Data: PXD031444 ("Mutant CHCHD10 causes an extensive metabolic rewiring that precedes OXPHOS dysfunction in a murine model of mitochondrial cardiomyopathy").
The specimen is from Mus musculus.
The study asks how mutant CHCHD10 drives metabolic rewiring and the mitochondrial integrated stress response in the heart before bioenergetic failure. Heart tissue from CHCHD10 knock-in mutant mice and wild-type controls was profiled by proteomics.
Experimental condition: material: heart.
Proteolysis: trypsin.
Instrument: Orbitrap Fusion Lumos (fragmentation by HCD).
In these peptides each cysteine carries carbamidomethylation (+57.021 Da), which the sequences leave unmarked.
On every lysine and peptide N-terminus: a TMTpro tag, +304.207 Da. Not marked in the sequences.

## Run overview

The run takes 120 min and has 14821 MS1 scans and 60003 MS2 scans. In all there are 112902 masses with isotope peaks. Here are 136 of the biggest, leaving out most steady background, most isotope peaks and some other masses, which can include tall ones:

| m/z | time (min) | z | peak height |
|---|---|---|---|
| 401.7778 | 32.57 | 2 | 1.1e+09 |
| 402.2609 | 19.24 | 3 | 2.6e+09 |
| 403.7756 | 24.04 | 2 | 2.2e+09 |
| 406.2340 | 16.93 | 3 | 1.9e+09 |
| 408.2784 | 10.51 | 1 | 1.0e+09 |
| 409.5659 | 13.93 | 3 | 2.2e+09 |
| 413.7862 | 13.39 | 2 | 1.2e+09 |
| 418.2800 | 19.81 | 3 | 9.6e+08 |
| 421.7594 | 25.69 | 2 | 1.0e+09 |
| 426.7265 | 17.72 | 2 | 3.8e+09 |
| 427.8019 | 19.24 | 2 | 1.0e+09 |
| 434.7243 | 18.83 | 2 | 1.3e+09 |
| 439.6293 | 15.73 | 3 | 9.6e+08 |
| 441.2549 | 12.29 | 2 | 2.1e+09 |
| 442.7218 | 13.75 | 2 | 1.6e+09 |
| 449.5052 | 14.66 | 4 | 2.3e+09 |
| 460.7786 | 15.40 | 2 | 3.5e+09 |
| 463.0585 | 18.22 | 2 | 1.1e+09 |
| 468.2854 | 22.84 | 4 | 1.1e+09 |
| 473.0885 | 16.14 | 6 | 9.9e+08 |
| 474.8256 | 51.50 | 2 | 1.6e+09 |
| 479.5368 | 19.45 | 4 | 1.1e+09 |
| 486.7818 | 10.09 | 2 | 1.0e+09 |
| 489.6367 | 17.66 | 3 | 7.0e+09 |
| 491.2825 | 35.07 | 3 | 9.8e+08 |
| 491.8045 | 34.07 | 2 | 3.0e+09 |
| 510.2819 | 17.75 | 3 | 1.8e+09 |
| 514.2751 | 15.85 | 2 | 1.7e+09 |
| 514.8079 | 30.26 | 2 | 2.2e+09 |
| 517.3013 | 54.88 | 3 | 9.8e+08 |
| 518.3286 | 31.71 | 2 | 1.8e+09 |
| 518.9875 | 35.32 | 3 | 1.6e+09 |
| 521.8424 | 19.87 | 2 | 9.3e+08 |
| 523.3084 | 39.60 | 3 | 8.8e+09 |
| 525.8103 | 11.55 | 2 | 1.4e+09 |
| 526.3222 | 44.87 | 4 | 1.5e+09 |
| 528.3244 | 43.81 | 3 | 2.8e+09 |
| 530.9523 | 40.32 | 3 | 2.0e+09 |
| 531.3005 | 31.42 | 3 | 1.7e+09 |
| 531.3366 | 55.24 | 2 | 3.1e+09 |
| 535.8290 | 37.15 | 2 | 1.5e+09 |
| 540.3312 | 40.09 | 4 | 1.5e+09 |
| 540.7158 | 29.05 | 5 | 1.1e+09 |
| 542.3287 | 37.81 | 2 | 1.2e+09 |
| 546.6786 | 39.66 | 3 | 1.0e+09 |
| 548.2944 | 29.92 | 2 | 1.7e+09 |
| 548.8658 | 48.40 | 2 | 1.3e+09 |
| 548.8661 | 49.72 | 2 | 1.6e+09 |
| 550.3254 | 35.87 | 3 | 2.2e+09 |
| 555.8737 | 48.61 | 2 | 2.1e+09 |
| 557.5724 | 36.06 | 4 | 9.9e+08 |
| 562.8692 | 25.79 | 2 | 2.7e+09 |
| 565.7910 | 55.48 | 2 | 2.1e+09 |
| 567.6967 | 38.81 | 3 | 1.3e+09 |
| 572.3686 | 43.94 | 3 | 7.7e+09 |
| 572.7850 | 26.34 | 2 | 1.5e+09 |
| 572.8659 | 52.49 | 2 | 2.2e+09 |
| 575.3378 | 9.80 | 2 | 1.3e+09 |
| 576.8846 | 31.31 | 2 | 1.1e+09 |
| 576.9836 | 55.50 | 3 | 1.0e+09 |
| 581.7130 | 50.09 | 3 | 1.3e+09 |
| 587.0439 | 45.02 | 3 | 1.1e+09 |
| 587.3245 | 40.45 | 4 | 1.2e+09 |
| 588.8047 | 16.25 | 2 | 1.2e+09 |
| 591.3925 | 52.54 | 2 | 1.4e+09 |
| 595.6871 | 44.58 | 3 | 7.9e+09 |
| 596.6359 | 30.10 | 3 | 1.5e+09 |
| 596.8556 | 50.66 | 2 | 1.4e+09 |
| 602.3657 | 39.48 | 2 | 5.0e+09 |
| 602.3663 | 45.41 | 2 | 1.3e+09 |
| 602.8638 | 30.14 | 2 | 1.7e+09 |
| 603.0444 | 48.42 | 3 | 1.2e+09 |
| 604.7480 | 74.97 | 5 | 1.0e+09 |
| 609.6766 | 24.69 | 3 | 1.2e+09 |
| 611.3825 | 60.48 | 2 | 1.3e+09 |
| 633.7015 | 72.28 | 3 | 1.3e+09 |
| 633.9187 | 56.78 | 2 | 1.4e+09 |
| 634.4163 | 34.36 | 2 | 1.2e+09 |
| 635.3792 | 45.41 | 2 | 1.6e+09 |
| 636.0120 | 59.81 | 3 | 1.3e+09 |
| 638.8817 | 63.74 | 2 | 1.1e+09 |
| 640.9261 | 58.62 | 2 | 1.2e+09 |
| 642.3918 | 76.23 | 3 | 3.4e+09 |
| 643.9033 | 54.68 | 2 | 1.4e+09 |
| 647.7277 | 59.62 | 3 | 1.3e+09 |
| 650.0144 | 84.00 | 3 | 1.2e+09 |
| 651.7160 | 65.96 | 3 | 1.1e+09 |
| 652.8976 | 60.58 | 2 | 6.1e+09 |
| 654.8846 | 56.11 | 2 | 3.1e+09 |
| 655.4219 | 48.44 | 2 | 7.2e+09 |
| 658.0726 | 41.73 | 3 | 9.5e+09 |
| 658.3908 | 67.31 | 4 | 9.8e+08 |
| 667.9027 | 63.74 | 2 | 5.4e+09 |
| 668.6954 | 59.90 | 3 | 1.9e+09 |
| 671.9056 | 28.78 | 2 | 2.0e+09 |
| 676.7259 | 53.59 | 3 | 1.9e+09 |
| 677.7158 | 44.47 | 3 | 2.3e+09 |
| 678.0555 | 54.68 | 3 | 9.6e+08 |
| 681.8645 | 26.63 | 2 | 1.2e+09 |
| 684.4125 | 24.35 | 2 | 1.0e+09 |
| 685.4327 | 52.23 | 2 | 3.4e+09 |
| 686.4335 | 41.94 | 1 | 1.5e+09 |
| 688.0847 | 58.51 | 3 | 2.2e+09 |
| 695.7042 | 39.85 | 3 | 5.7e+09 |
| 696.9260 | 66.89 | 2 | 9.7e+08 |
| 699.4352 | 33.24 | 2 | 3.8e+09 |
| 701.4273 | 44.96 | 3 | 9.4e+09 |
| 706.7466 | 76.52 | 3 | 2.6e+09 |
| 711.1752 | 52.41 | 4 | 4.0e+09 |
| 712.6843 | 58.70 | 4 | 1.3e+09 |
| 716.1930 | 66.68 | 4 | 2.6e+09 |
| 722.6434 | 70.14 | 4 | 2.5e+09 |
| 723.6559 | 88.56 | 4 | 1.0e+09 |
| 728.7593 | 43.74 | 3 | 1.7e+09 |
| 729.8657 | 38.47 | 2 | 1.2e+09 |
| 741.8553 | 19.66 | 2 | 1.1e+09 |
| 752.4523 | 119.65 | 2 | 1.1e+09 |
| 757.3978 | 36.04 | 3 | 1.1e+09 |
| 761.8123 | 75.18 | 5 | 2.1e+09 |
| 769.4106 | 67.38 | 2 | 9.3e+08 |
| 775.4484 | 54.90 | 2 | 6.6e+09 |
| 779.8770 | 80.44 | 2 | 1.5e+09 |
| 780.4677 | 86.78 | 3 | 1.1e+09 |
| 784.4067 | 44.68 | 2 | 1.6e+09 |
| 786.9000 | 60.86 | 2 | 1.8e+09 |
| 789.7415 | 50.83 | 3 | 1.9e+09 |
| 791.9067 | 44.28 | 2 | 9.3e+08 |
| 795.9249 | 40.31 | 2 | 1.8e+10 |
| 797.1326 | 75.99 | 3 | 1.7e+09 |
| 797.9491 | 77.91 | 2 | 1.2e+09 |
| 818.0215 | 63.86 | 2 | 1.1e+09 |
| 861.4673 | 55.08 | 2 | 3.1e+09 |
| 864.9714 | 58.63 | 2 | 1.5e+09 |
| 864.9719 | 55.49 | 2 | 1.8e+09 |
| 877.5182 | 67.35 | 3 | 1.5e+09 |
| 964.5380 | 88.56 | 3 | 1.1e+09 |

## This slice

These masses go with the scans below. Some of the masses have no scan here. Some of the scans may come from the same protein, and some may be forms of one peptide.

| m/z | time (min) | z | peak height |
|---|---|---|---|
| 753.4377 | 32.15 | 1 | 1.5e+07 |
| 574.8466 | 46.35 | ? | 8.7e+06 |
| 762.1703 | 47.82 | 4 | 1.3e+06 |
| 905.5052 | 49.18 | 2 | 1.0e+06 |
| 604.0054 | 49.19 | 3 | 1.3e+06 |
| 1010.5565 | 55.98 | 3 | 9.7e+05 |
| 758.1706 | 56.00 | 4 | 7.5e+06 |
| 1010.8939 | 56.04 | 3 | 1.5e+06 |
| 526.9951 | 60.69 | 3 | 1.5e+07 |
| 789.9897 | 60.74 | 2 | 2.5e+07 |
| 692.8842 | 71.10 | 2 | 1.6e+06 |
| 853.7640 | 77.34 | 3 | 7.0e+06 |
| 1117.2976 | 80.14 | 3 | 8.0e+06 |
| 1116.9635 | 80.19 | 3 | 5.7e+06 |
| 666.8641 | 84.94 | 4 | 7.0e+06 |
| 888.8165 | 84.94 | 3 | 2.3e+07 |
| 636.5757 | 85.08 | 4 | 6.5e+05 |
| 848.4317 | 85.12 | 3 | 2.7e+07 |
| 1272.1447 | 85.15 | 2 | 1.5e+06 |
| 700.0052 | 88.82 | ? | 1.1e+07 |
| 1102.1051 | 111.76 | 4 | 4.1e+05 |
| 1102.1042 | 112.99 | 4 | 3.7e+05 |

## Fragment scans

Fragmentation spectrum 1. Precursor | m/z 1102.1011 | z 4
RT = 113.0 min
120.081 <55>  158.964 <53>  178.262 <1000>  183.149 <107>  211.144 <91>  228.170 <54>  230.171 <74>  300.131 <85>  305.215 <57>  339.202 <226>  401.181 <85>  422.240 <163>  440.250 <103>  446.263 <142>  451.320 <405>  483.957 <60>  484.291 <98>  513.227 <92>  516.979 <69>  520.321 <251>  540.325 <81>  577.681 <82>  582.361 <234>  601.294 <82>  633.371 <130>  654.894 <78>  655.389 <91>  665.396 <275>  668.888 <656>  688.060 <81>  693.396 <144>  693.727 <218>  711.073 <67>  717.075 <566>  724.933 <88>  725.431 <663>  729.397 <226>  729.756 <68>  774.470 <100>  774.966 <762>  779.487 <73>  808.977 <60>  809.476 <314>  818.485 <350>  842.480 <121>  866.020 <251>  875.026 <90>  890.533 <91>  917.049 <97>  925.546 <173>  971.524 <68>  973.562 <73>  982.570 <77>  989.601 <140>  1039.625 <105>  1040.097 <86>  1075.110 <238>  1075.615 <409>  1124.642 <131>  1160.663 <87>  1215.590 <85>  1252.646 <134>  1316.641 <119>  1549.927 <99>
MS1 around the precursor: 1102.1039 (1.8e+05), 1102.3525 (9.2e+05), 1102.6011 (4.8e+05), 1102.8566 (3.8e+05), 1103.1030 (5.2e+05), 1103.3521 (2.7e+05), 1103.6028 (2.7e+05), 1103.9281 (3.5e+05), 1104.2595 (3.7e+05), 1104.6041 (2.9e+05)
Proposed peptides:
- KSSQPEALVSLTNNAVAFAPLQTLTDEEIM(ox)MK, very likely, 95%
Identified fragments:
ion	m/z
y1	451.320
y2	582.361
y3	729.397
y4	842.480
y5	971.524
y7	1215.590
y8	1316.641
b4++	520.321
b6++	633.371
b7++	668.888
b8++	725.431
b9++	774.966
b10++	818.485
b11++	875.026
b12++	925.546
b13++	982.570
b15++	1075.110
b16++	1124.642
y3-CH4SO	665.396
y8-CH4SO	1252.646
b10-H2O++	809.476
b11-H2O++	866.020
b13-H2O++	973.562
int(PL-CO)	183.149
int(PL)	211.144
int(NNA)	300.131
int(PLQ)	339.202
int(TNNA)	401.181
int(PLQT)	440.250
F immonium	120.081
whole tag	305.215
b15++ isotope	1075.615

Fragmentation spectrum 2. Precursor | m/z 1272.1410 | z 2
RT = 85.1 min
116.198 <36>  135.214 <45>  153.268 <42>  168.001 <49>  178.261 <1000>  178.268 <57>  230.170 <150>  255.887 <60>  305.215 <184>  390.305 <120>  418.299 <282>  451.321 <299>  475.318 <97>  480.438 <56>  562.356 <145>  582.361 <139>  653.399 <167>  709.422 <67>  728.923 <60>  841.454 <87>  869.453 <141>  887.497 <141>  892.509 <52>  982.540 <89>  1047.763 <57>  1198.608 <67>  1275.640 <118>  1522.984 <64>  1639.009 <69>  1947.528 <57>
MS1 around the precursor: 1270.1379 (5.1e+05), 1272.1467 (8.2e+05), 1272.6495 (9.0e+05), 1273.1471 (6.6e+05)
Proposed peptides:
- LGSFCLSEAGAGSDSFAMK, near certain, 99%
Identified fragments:
ion	m/z
y1	451.321
y2	582.361
y3	653.399
y5	887.497
b1	418.299
b2	475.318
b3	562.356
b4	709.422
b5	869.453
b6	982.540
b8	1198.608
a1	390.305
a5	841.454
whole tag	305.215

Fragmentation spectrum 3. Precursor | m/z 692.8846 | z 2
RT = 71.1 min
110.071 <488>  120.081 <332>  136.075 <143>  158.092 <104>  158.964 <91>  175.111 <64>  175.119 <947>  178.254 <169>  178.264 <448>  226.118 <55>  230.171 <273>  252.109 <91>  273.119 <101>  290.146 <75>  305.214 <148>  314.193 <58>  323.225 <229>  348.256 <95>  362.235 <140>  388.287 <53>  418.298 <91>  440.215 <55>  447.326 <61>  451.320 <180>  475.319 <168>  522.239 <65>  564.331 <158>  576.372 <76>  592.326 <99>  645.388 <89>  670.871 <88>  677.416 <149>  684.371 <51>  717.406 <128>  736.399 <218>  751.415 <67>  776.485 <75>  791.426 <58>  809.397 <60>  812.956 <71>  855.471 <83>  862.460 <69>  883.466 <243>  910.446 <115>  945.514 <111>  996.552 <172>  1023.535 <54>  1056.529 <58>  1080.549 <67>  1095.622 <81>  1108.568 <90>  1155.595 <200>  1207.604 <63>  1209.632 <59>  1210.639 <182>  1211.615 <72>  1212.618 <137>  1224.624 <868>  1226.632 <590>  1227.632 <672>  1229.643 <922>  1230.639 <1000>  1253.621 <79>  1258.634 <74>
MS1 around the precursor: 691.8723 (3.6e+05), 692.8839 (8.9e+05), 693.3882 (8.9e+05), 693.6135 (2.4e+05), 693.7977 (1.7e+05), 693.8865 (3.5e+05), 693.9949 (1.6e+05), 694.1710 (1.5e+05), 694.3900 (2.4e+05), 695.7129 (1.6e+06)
Proposed peptides:
- GITCFLVDR, near certain, 99%
Identified fragments:
ion	m/z
y1	175.119
y2	290.146
y6	809.397
y7	910.446
y8	1023.535
b1	362.235
b2	475.319
b3	576.372
b4	736.399
b5	883.466
b6	996.552
b7	1095.622
b8	1210.639
y1-NH3	158.092
y2-NH3	273.119
a2	447.326
a5	855.471
precursor-NH3++	684.371
int(ITCF)	522.239
F immonium	120.081
whole tag	305.214

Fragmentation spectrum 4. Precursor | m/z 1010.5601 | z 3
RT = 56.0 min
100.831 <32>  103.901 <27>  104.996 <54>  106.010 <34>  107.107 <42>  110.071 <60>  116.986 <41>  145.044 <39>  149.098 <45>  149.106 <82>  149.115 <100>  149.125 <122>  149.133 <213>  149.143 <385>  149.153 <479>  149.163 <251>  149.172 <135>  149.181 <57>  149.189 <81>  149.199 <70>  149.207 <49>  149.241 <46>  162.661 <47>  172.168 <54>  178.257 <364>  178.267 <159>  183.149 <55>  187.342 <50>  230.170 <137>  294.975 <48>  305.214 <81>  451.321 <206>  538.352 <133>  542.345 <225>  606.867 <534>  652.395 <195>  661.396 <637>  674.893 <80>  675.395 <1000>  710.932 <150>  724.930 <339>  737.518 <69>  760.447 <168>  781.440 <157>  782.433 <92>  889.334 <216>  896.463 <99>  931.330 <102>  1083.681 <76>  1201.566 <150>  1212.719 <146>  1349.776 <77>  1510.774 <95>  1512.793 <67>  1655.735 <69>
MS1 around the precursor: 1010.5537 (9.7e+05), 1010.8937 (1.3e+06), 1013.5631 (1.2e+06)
Proposed peptides:
- KFAQEHVAPLVSSMDENSK, near certain, 99%
Identified fragments:
ion	m/z
y1	451.321
y2	538.352
y3	652.395
y4	781.440
y5	896.463
y8	1201.566
y11	1510.774
b1	737.518
b4	1083.681
b4++	542.345
b5	1212.719
b5++	606.867
b6	1349.776
b6++	675.395
b7++	724.930
b8++	760.447
H immonium	110.071
whole tag	305.214

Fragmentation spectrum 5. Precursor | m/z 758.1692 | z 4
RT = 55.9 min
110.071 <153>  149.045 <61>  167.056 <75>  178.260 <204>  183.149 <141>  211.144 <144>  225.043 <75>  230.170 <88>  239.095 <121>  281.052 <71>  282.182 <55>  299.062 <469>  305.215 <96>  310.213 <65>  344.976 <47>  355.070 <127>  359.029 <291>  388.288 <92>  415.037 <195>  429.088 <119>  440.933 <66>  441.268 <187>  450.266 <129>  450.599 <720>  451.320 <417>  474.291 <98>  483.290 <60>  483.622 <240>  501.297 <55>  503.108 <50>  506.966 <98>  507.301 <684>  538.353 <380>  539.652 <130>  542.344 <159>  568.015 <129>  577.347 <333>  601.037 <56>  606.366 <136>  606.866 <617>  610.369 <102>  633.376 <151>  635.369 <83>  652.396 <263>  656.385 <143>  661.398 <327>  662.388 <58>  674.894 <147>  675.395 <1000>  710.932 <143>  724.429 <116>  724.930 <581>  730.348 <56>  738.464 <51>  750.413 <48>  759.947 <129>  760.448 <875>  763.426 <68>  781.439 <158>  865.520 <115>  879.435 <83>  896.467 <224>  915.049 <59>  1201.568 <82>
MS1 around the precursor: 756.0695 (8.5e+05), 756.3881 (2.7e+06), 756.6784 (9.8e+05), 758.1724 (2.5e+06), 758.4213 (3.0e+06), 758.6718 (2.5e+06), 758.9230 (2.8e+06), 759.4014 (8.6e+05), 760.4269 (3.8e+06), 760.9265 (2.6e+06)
Same neutral mass as scan 4, at another charge and at about the same time. The peaks in common include scan 4's b7++, b8++, y1, y2, y3, y4, y5 and y8.
Proposed peptides:
- KFAQEHVAPLVSSMDENSK, near certain, 99%
Identified fragments:
ion	m/z
y1	451.320
y2	538.353
y3	652.396
y4	781.439
y5	896.467
y8	1201.568
b4++	542.344
b5++	606.866
b6++	675.395
b6+++	450.599
b7++	724.930
b7+++	483.622
b8++	760.448
b8+++	507.301
b9+++	539.652
b10++	865.520
b10+++	577.347
b11++	915.049
b11+++	610.369
b15+++	750.413
y3-NH3	635.369
y4-H2O	763.426
y5-NH3	879.435
int(PL-CO)	183.149
int(PL)	211.144
int(APL)	282.182
int(PLV)	310.213
H immonium	110.071
whole tag	305.215

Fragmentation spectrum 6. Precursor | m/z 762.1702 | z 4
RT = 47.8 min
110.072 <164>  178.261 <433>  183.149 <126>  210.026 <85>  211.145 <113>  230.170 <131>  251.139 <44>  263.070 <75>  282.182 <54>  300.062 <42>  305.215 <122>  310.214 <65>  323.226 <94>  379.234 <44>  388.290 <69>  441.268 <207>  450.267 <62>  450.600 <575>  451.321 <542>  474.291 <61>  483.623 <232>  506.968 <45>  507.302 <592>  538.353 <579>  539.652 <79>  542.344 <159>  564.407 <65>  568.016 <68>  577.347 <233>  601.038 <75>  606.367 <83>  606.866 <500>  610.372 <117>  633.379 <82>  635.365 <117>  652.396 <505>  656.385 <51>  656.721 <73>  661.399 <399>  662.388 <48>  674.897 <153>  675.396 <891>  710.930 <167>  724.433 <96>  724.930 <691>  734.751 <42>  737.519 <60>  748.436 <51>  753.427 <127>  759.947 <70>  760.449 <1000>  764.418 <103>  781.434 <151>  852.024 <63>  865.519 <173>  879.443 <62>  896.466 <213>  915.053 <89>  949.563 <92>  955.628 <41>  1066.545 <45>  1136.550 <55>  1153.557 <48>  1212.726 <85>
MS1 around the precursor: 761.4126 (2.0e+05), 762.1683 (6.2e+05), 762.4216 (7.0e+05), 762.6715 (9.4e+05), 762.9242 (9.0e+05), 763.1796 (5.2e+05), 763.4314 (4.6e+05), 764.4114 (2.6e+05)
Relative to scan 4, the neutral mass is about 15.99 Da heavier. Shared peaks include that scan's b6++, b7++, b8++, y1, y2, y3, y4 and y5.
Proposed peptides:
- KFAQEHVAPLVSSM(ox)DENSK, near certain, 99%
Identified fragments:
ion	m/z
y1	451.321
y2	538.353
y3	652.396
y4	781.434
y5	896.466
b1	737.519
b3	955.628
b4++	542.344
b5	1212.726
b5++	606.866
b6++	675.396
b6+++	450.600
b7++	724.930
b7+++	483.623
b8++	760.449
b8+++	507.302
b9+++	539.652
b10++	865.519
b10+++	577.347
b11++	915.053
b11+++	610.372
y3-NH3	635.365
y4-NH3	764.418
y5-NH3	879.443
b12-H2O++	949.563
int(PL-CO)	183.149
int(PL)	211.145
int(M(ox)D)	263.070
int(APL)	282.182
int(PLV)	310.214
H immonium	110.072
whole tag	305.215

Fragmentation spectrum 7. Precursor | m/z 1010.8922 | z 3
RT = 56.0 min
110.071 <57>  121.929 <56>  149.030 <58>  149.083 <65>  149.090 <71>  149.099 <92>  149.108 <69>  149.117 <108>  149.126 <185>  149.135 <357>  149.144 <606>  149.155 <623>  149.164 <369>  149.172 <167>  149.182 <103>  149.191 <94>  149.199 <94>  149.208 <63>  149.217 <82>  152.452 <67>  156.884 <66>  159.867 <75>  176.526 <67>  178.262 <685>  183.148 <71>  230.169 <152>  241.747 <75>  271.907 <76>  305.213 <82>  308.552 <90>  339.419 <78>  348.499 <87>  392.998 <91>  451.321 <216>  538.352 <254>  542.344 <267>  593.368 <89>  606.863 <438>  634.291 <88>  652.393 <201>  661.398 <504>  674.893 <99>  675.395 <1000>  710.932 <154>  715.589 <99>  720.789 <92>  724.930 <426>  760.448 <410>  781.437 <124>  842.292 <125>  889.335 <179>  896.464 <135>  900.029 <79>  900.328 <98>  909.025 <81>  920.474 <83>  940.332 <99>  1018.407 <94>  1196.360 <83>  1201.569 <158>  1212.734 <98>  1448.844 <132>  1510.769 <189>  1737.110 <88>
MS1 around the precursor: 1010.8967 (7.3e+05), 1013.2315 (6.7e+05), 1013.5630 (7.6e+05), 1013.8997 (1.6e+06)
Proposed peptides:
- KFAQEHVAPLVSSMDENSK at M+1, near certain, 99%
Identified fragments:
ion	m/z
y1	451.321
y2	538.352
y3	652.393
y4	781.437
y5	896.464
y8	1201.569
y11	1510.769
b4++	542.344
b5	1212.734
b5++	606.863
b6++	675.395
b7	1448.844
b7++	724.930
b8++	760.448
H immonium	110.071
whole tag	305.213

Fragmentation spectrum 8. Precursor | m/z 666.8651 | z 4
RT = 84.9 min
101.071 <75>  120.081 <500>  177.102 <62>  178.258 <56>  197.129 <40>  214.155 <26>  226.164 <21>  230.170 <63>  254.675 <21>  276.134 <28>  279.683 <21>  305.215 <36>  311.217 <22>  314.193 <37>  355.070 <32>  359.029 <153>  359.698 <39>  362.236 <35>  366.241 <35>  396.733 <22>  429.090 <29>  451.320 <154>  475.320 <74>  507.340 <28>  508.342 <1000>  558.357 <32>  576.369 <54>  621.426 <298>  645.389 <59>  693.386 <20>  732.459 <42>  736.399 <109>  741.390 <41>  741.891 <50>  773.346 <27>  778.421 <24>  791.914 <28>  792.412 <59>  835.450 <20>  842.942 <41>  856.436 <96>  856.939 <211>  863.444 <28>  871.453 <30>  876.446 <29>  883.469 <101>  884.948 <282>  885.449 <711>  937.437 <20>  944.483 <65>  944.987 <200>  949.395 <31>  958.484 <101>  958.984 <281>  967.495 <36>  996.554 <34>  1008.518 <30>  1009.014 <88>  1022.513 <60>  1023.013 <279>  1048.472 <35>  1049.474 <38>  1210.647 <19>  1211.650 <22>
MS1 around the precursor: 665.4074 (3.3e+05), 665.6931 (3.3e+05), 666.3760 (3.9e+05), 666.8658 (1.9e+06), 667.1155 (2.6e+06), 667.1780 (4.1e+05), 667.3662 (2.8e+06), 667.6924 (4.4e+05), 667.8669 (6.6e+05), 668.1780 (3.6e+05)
Relative to scan 3, this peptide measures about 1279.68 Da heavier. The peaks in common include scan 3's b1, b2, b3, b4, b5, b6 and b8.
Proposed peptides:
- GITCFLVDRDTEGFQIGK, near certain, 99%
Identified fragments:
ion	m/z
y1	451.320
y1++	226.164
y2	508.342
y2++	254.675
y3	621.426
y3++	311.217
b1	362.236
b2	475.320
b3	576.369
b4	736.399
b5	883.469
b6	996.554
b8	1210.647
b10++	741.390
b11++	791.914
b12++	856.436
b13++	884.948
b14++	958.484
b15++	1022.513
y4-NH3	732.459
b3-H2O	558.357
int(FQ)	276.134
Q immonium	101.071
F immonium	120.081
whole tag	305.215
b10++ isotope	741.891
b8 isotope	1211.650

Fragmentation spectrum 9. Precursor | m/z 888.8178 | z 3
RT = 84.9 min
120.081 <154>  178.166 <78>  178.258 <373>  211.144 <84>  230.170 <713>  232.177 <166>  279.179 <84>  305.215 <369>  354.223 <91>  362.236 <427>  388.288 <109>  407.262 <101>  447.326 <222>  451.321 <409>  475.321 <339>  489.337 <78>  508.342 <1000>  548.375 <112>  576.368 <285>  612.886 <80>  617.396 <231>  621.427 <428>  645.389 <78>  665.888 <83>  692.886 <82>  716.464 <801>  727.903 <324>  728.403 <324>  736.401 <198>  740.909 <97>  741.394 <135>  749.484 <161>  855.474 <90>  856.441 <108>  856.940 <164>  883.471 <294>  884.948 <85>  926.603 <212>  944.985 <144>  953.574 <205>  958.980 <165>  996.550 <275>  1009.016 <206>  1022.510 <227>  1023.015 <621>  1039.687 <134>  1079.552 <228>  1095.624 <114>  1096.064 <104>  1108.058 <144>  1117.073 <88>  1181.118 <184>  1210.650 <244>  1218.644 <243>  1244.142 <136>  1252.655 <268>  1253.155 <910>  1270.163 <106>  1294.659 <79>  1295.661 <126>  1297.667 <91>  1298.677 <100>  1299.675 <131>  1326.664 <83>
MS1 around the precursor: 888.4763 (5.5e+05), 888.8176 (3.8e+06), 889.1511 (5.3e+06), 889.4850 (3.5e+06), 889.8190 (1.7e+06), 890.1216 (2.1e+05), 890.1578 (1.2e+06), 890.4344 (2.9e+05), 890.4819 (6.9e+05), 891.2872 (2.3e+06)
Same neutral mass as scan 8, in a different charge state and at about the same time. Shared peaks include scan 8's b8, b10++, b12++, b13++, b15++, y1, y2 and y3.
Proposed peptides:
- GITCFLVDRDTEGFQIGK, near certain, 99%
Identified fragments:
ion	m/z
y1	451.321
y2	508.342
y3	621.427
y4	749.484
y6	953.574
y10++	727.903
b1	362.236
b2	475.321
b3	576.368
b4	736.401
b5	883.471
b6	996.550
b7	1095.624
b8	1210.650
b10++	741.394
b12++	856.441
b13++	884.948
b15++	1022.510
a2	447.326
a3	548.375
a5	855.474
F immonium	120.081
whole tag	305.215
y10++ isotope	728.403
b12++ isotope	856.940

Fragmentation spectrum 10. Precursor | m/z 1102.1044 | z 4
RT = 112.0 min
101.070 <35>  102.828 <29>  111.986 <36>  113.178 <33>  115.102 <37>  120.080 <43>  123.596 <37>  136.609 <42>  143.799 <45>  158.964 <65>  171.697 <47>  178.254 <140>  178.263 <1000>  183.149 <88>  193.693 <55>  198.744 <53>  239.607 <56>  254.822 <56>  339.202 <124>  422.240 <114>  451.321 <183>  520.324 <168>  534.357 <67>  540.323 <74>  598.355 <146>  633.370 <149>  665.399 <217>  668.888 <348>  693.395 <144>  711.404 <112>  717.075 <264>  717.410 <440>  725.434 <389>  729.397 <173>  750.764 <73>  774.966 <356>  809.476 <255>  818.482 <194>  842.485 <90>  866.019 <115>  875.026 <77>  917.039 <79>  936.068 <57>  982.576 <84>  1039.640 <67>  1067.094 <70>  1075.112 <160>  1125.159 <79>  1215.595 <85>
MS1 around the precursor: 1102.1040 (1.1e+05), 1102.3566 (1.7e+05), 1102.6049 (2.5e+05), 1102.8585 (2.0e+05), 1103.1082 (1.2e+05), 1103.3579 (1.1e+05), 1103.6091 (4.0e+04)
The same precursor as scan 1. A modification may sit on another residue here, which would move the fragments between the two sites. The peaks in common include scan 1's b10++, b11++, b13++, b15++, y1, y3, y4 and y7.
Proposed peptides:
- KSSQPEALVSLTNNAVAFAPLQTLTDEEIMM(ox)K, very likely, 85%
- anything else, long shot, 15%
Identified fragments:
ion	m/z
y1	451.321
y2	598.355
y3	729.397
y4	842.485
y7	1215.595
b4	1039.640
b4++	520.324
b6++	633.370
b7++	668.888
b8++	725.434
b9++	774.966
b10++	818.482
b11++	875.026
b13++	982.576
b15++	1075.112
y2-CH4SO	534.357
y3-CH4SO	665.399
b10-H2O++	809.476
b11-H2O++	866.019
b12-NH3++	917.039
int(PLQ)	339.202
Q immonium	101.070
F immonium	120.080

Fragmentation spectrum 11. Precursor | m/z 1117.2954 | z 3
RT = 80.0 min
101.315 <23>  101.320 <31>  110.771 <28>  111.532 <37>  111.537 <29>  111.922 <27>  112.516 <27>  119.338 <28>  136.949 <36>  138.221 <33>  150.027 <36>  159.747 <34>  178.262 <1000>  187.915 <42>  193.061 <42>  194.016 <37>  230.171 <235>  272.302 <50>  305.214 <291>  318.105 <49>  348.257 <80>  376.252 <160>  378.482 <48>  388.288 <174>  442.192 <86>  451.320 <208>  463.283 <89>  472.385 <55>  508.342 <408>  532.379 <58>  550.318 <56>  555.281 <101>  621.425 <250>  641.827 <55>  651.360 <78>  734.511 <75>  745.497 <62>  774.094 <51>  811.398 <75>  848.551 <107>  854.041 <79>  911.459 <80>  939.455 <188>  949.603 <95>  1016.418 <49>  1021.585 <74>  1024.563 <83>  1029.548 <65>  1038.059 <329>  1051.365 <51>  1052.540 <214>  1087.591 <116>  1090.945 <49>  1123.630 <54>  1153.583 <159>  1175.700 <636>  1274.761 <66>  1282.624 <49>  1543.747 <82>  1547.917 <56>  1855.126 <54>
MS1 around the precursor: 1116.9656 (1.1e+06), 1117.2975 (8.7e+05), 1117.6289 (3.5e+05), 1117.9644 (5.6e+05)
Proposed peptides:
- ASSTCQLTFENVKVPETNILGK at M+1, near certain, 99%
Identified fragments:
ion	m/z
y1	451.320
y2	508.342
y3	621.425
y4	734.511
y5	848.551
y6	949.603
y8	1175.700
y9	1274.761
y10++	854.041
b1	376.252
b2	463.283
b3	550.318
b4	651.360
b5	811.398
b6	939.455
b7	1052.540
b8	1153.583
b11	1543.747
b13++	1038.059
b14++	1087.591
b9-H2O	1282.624
b13-NH3++	1029.548
a1	348.257
a6	911.459
int(PETN)	442.192
int(VK)	532.379
int(PETNI)	555.281
whole tag	305.214

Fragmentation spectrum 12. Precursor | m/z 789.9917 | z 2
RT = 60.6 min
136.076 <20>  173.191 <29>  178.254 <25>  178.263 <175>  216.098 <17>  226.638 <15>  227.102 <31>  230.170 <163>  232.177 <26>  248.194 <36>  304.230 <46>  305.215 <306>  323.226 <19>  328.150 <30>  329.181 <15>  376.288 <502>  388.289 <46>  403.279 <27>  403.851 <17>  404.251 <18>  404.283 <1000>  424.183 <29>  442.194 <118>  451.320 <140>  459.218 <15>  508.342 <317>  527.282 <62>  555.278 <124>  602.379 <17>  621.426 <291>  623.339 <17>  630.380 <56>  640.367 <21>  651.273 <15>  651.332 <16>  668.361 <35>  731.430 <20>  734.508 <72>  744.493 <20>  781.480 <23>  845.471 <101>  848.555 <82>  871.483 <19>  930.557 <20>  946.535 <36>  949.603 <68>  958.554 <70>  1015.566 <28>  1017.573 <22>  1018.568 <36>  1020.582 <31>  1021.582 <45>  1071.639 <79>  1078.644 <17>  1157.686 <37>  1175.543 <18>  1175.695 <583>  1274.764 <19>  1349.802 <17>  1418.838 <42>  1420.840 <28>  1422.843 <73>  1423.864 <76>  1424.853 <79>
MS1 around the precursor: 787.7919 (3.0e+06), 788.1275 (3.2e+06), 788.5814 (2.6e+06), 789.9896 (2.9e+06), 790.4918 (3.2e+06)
Proposed peptides:
- VPETNILGK, near certain, 99%
Identified fragments:
ion	m/z
y1	451.320
y2	508.342
y3	621.426
y4	734.508
y5	848.555
y6	949.603
y7	1078.644
y8	1175.695
b1	404.283
b3	630.380
b4	731.430
b5	845.471
b6	958.554
b7	1071.639
y8-H2O	1157.686
a1	376.288
a3	602.379
a6	930.557
precursor-NH3++	781.480
int(TN)	216.098
int(PE)	227.102
int(PET)	328.150
int(TNI)	329.181
int(PETN)	442.194
int(PETNI)	555.278
int(PETNIL)	668.361
whole tag	305.215

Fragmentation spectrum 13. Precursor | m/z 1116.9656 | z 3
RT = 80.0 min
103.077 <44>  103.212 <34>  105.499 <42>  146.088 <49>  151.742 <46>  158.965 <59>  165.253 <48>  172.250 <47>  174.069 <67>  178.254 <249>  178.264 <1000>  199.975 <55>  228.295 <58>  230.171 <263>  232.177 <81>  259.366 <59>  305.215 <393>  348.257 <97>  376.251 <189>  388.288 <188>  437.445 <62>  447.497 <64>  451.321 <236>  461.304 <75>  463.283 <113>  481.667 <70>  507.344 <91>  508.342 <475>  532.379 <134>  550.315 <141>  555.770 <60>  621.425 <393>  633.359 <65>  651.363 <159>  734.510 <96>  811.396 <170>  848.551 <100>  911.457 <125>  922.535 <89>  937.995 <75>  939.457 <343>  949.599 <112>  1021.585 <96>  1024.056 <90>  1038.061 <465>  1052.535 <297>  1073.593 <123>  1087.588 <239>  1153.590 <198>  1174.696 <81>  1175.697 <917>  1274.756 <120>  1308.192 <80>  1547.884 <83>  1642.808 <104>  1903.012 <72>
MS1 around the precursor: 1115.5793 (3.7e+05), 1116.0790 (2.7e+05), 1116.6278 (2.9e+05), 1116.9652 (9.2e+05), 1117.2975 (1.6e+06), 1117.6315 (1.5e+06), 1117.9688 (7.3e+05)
Compared with scan 12, this peptide measures about 1769.91 Da heavier. The peaks in common include that scan's y1, y2, y3, y4, y5, y6 and y8.
Proposed peptides:
- ASSTCQLTFENVKVPETNILGK, near certain, 99%
Identified fragments:
ion	m/z
y1	451.321
y2	508.342
y3	621.425
y4	734.510
y5	848.551
y6	949.599
y8	1175.697
y9	1274.756
b1	376.251
b2	463.283
b3	550.315
b4	651.363
b5	811.396
b6	939.457
b7	1052.535
b8	1153.590
b12	1642.808
b13++	1038.061
b14++	1087.588
b18++	1308.192
b4-H2O	633.359
a1	348.257
a6	911.457
int(VK)	532.379
whole tag	305.215

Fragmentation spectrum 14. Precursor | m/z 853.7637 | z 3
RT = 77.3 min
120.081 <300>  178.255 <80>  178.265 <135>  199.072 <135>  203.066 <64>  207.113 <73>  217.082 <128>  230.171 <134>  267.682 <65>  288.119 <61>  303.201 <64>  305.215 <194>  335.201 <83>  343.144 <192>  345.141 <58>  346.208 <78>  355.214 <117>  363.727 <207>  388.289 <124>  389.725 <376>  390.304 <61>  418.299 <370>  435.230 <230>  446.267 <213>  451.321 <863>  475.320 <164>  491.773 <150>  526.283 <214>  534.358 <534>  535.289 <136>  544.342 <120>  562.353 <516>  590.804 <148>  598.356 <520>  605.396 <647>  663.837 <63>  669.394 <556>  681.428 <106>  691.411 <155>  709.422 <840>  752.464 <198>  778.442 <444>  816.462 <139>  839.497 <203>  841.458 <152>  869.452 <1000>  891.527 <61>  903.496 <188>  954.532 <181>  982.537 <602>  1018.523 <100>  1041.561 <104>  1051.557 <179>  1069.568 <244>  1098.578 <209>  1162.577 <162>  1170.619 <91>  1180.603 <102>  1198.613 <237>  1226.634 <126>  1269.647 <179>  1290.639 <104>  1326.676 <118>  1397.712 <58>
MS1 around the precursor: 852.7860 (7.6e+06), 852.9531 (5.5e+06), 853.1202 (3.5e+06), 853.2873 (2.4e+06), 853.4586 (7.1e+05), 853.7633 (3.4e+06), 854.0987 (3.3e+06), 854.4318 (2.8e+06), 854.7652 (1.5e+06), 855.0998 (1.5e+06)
Relative to scan 2, the neutral mass is about 16.00 Da heavier. The peaks in common include scan 2's b1, b2, b3, b4, b5, b6, b8 and y1. Shifted by that mass: that scan's y2 to 598.356, y3 to 669.394, y5 to 903.496.
Proposed peptides:
- LGSFCLSEAGAGSDSFAM(ox)K, near certain, 99%
Identified fragments:
ion	m/z
y1	451.321
y2	598.356
y3	669.394
y3++	335.201
y4	816.462
y5	903.496
y6	1018.523
y8	1162.577
y10	1290.639
b1	418.299
b2	475.320
b3	562.353
b4	709.422
b5	869.452
b6	982.537
b7	1069.568
b8	1198.613
b9	1269.647
b10	1326.676
b11	1397.712
y3-CH4SO	605.396
y3-CH4SO++	303.201
y4-CH4SO	752.464
y5-CH4SO	839.497
y7-CH4SO	1041.561
y8-CH4SO	1098.578
y10-CH4SO	1226.634
b3-H2O	544.342
b4-H2O	691.411
b7-H2O	1051.557
b8-H2O	1180.603
a1	390.304
a3	534.358
a4	681.428
a5	841.458
a8	1170.619
int(SE-H2O)	199.072
int(SD)	203.066
int(SE)	217.082
int(SEA)	288.119
int(SEAG)	345.141
F immonium	120.081
whole tag	305.215

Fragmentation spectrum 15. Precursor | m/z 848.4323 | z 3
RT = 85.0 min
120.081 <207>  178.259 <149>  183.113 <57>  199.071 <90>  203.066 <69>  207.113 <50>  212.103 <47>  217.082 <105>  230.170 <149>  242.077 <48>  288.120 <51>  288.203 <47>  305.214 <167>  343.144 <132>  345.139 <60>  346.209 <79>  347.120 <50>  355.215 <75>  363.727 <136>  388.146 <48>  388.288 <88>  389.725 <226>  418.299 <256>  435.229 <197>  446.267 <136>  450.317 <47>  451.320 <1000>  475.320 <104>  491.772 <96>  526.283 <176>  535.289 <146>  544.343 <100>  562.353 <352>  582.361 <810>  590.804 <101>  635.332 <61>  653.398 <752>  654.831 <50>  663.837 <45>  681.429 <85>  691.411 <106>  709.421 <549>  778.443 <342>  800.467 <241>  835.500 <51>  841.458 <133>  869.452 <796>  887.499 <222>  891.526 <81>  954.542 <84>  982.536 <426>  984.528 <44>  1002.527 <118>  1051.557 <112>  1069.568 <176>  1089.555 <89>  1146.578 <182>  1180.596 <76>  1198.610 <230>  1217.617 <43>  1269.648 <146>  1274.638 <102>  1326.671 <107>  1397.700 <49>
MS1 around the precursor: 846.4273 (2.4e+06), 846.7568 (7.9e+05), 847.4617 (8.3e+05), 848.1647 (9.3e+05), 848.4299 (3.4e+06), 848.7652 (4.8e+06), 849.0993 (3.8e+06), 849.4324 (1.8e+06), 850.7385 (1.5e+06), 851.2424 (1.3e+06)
Same neutral mass as scan 2, at another charge and at about the same time. The peaks in common include scan 2's b4, b5, b6, b8, y1, y2, y3 and y5.
Proposed peptides:
- LGSFCLSEAGAGSDSFAMK, near certain, 99%
Identified fragments:
ion	m/z
y1	451.320
y2	582.361
y3	653.398
y4	800.467
y5	887.499
y6	1002.527
y7	1089.555
y8	1146.578
y9	1217.617
y10	1274.638
b1	418.299
b2	475.320
b3	562.353
b4	709.421
b5	869.452
b6	982.536
b7	1069.568
b8	1198.610
b9	1269.648
b10	1326.671
b11	1397.700
b3-H2O	544.343
b4-H2O	691.411
b7-H2O	1051.557
b8-H2O	1180.596
a4	681.429
a5	841.458
a6	954.542
int(SE-H2O)	199.071
int(SD)	203.066
int(SE)	217.082
int(SEA)	288.120
int(SEAG)	345.139
int(GSDS)	347.120
F immonium	120.081
whole tag	305.214

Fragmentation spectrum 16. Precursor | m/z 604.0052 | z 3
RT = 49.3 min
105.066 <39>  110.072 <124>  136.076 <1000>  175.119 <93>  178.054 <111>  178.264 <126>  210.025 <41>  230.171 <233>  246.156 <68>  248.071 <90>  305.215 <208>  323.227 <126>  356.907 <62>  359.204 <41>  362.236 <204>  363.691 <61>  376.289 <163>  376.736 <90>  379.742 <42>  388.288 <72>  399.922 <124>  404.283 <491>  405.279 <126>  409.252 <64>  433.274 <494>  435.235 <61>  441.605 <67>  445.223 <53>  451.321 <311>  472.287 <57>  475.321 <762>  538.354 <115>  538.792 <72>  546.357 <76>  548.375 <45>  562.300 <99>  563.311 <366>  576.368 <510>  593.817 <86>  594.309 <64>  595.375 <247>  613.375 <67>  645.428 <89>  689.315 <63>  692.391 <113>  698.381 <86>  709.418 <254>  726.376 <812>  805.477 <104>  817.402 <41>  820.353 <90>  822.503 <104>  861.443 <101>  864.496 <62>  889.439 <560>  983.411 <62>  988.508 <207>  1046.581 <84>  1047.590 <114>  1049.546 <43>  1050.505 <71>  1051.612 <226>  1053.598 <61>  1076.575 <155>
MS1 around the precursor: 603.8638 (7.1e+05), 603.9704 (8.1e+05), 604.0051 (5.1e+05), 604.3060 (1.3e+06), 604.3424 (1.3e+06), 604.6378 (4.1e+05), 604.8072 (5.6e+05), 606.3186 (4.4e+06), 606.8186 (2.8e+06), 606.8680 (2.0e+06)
Proposed peptides:
- SGNYYVLNGSK, near certain, 99%
Identified fragments:
ion	m/z
y1	451.321
y2	538.354
y3	595.375
y4	709.418
y5	822.503
b3	563.311
b4	726.376
b5	889.439
b6	988.508
y4-NH3	692.391
y5-NH3	805.477
a4	698.381
a5	861.443
Y immonium	136.076
whole tag	305.215

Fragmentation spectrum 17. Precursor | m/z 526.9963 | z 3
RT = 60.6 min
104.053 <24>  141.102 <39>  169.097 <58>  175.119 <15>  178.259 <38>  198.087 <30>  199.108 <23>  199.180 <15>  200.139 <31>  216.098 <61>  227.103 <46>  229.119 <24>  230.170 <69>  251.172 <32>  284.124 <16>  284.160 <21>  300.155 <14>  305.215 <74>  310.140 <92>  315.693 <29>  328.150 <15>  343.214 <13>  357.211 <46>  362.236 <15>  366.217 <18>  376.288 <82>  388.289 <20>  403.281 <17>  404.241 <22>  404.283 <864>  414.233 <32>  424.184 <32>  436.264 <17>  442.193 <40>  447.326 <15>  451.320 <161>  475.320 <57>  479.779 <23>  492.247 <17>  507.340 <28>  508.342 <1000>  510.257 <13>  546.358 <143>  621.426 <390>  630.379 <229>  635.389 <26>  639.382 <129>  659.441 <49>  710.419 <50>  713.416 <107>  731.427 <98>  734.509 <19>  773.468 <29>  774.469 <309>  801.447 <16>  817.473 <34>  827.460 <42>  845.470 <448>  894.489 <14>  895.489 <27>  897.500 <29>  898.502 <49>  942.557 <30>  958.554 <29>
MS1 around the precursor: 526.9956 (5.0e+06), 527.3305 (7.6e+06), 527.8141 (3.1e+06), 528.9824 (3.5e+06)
The same neutral mass as scan 12, at another charge and at about the same time. Recurring here: that scan's b3, b4, b5, b6, y1, y2, y3 and y4.
Proposed peptides:
- VPETNILGK, near certain, 99%
Identified fragments:
ion	m/z
y1	451.320
y2	508.342
y3	621.426
y4	734.509
b1	404.283
b3	630.379
b4	731.427
b5	845.470
b6	958.554
b4-H2O	713.416
b5-H2O	827.460
a1	376.288
a5	817.473
int(TN-H2O)	198.087
int(PE-CO)	199.108
int(TN)	216.098
int(PE)	227.103
int(PET-H2O)	310.140
int(PET)	328.150
int(PETN)	442.193
whole tag	305.215

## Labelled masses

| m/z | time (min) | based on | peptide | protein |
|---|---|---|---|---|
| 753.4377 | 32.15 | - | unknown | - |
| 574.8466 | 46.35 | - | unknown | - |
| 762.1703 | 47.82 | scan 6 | KFAQEHVAPLVSSM(ox)DENSK | Acadsb |
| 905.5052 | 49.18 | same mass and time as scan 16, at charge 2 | SGNYYVLNGSK | Acadsb |
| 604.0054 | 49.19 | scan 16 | SGNYYVLNGSK | Acadsb |
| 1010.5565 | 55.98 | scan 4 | KFAQEHVAPLVSSMDENSK | Acadsb |
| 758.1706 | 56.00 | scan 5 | KFAQEHVAPLVSSMDENSK | Acadsb |
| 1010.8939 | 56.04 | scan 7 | KFAQEHVAPLVSSMDENSK at M+1 | Acadsb |
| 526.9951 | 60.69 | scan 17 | VPETNILGK | Acadsb |
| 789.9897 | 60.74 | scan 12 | VPETNILGK | Acadsb |
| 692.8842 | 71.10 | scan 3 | GITCFLVDR | Acadsb |
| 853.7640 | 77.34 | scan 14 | LGSFCLSEAGAGSDSFAM(ox)K | Acadsb |
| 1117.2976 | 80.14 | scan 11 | ASSTCQLTFENVKVPETNILGK at M+1 | Acadsb |
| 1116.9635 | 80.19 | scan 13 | ASSTCQLTFENVKVPETNILGK | Acadsb |
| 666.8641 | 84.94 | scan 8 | GITCFLVDRDTEGFQIGK | Acadsb |
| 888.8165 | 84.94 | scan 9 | GITCFLVDRDTEGFQIGK | Acadsb |
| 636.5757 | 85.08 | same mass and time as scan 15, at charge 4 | LGSFCLSEAGAGSDSFAMK | Acadsb |
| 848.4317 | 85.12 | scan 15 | LGSFCLSEAGAGSDSFAMK | Acadsb |
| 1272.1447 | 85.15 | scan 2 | LGSFCLSEAGAGSDSFAMK | Acadsb |
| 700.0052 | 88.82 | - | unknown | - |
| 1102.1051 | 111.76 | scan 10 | KSSQPEALVSLTNNAVAFAPLQTLTDEEIMM(ox)K | Acadsb |
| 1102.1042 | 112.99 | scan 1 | KSSQPEALVSLTNNAVAFAPLQTLTDEEIM(ox)MK | Acadsb |

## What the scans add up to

- Scans 1, 2, 3, 4, 5, 6, 7, 8, 9, 10, 11, 12, 13, 14, 15, 16 and 17: 8 peptides of Short/branched chain specific acyl-CoA dehydrogenase, mitochondrial (Acadsb, Q9DBL1). These scans cover residues 34-65, 70-88, 171-189, 195-205, 231-248 and 257-278 of its 432 residues.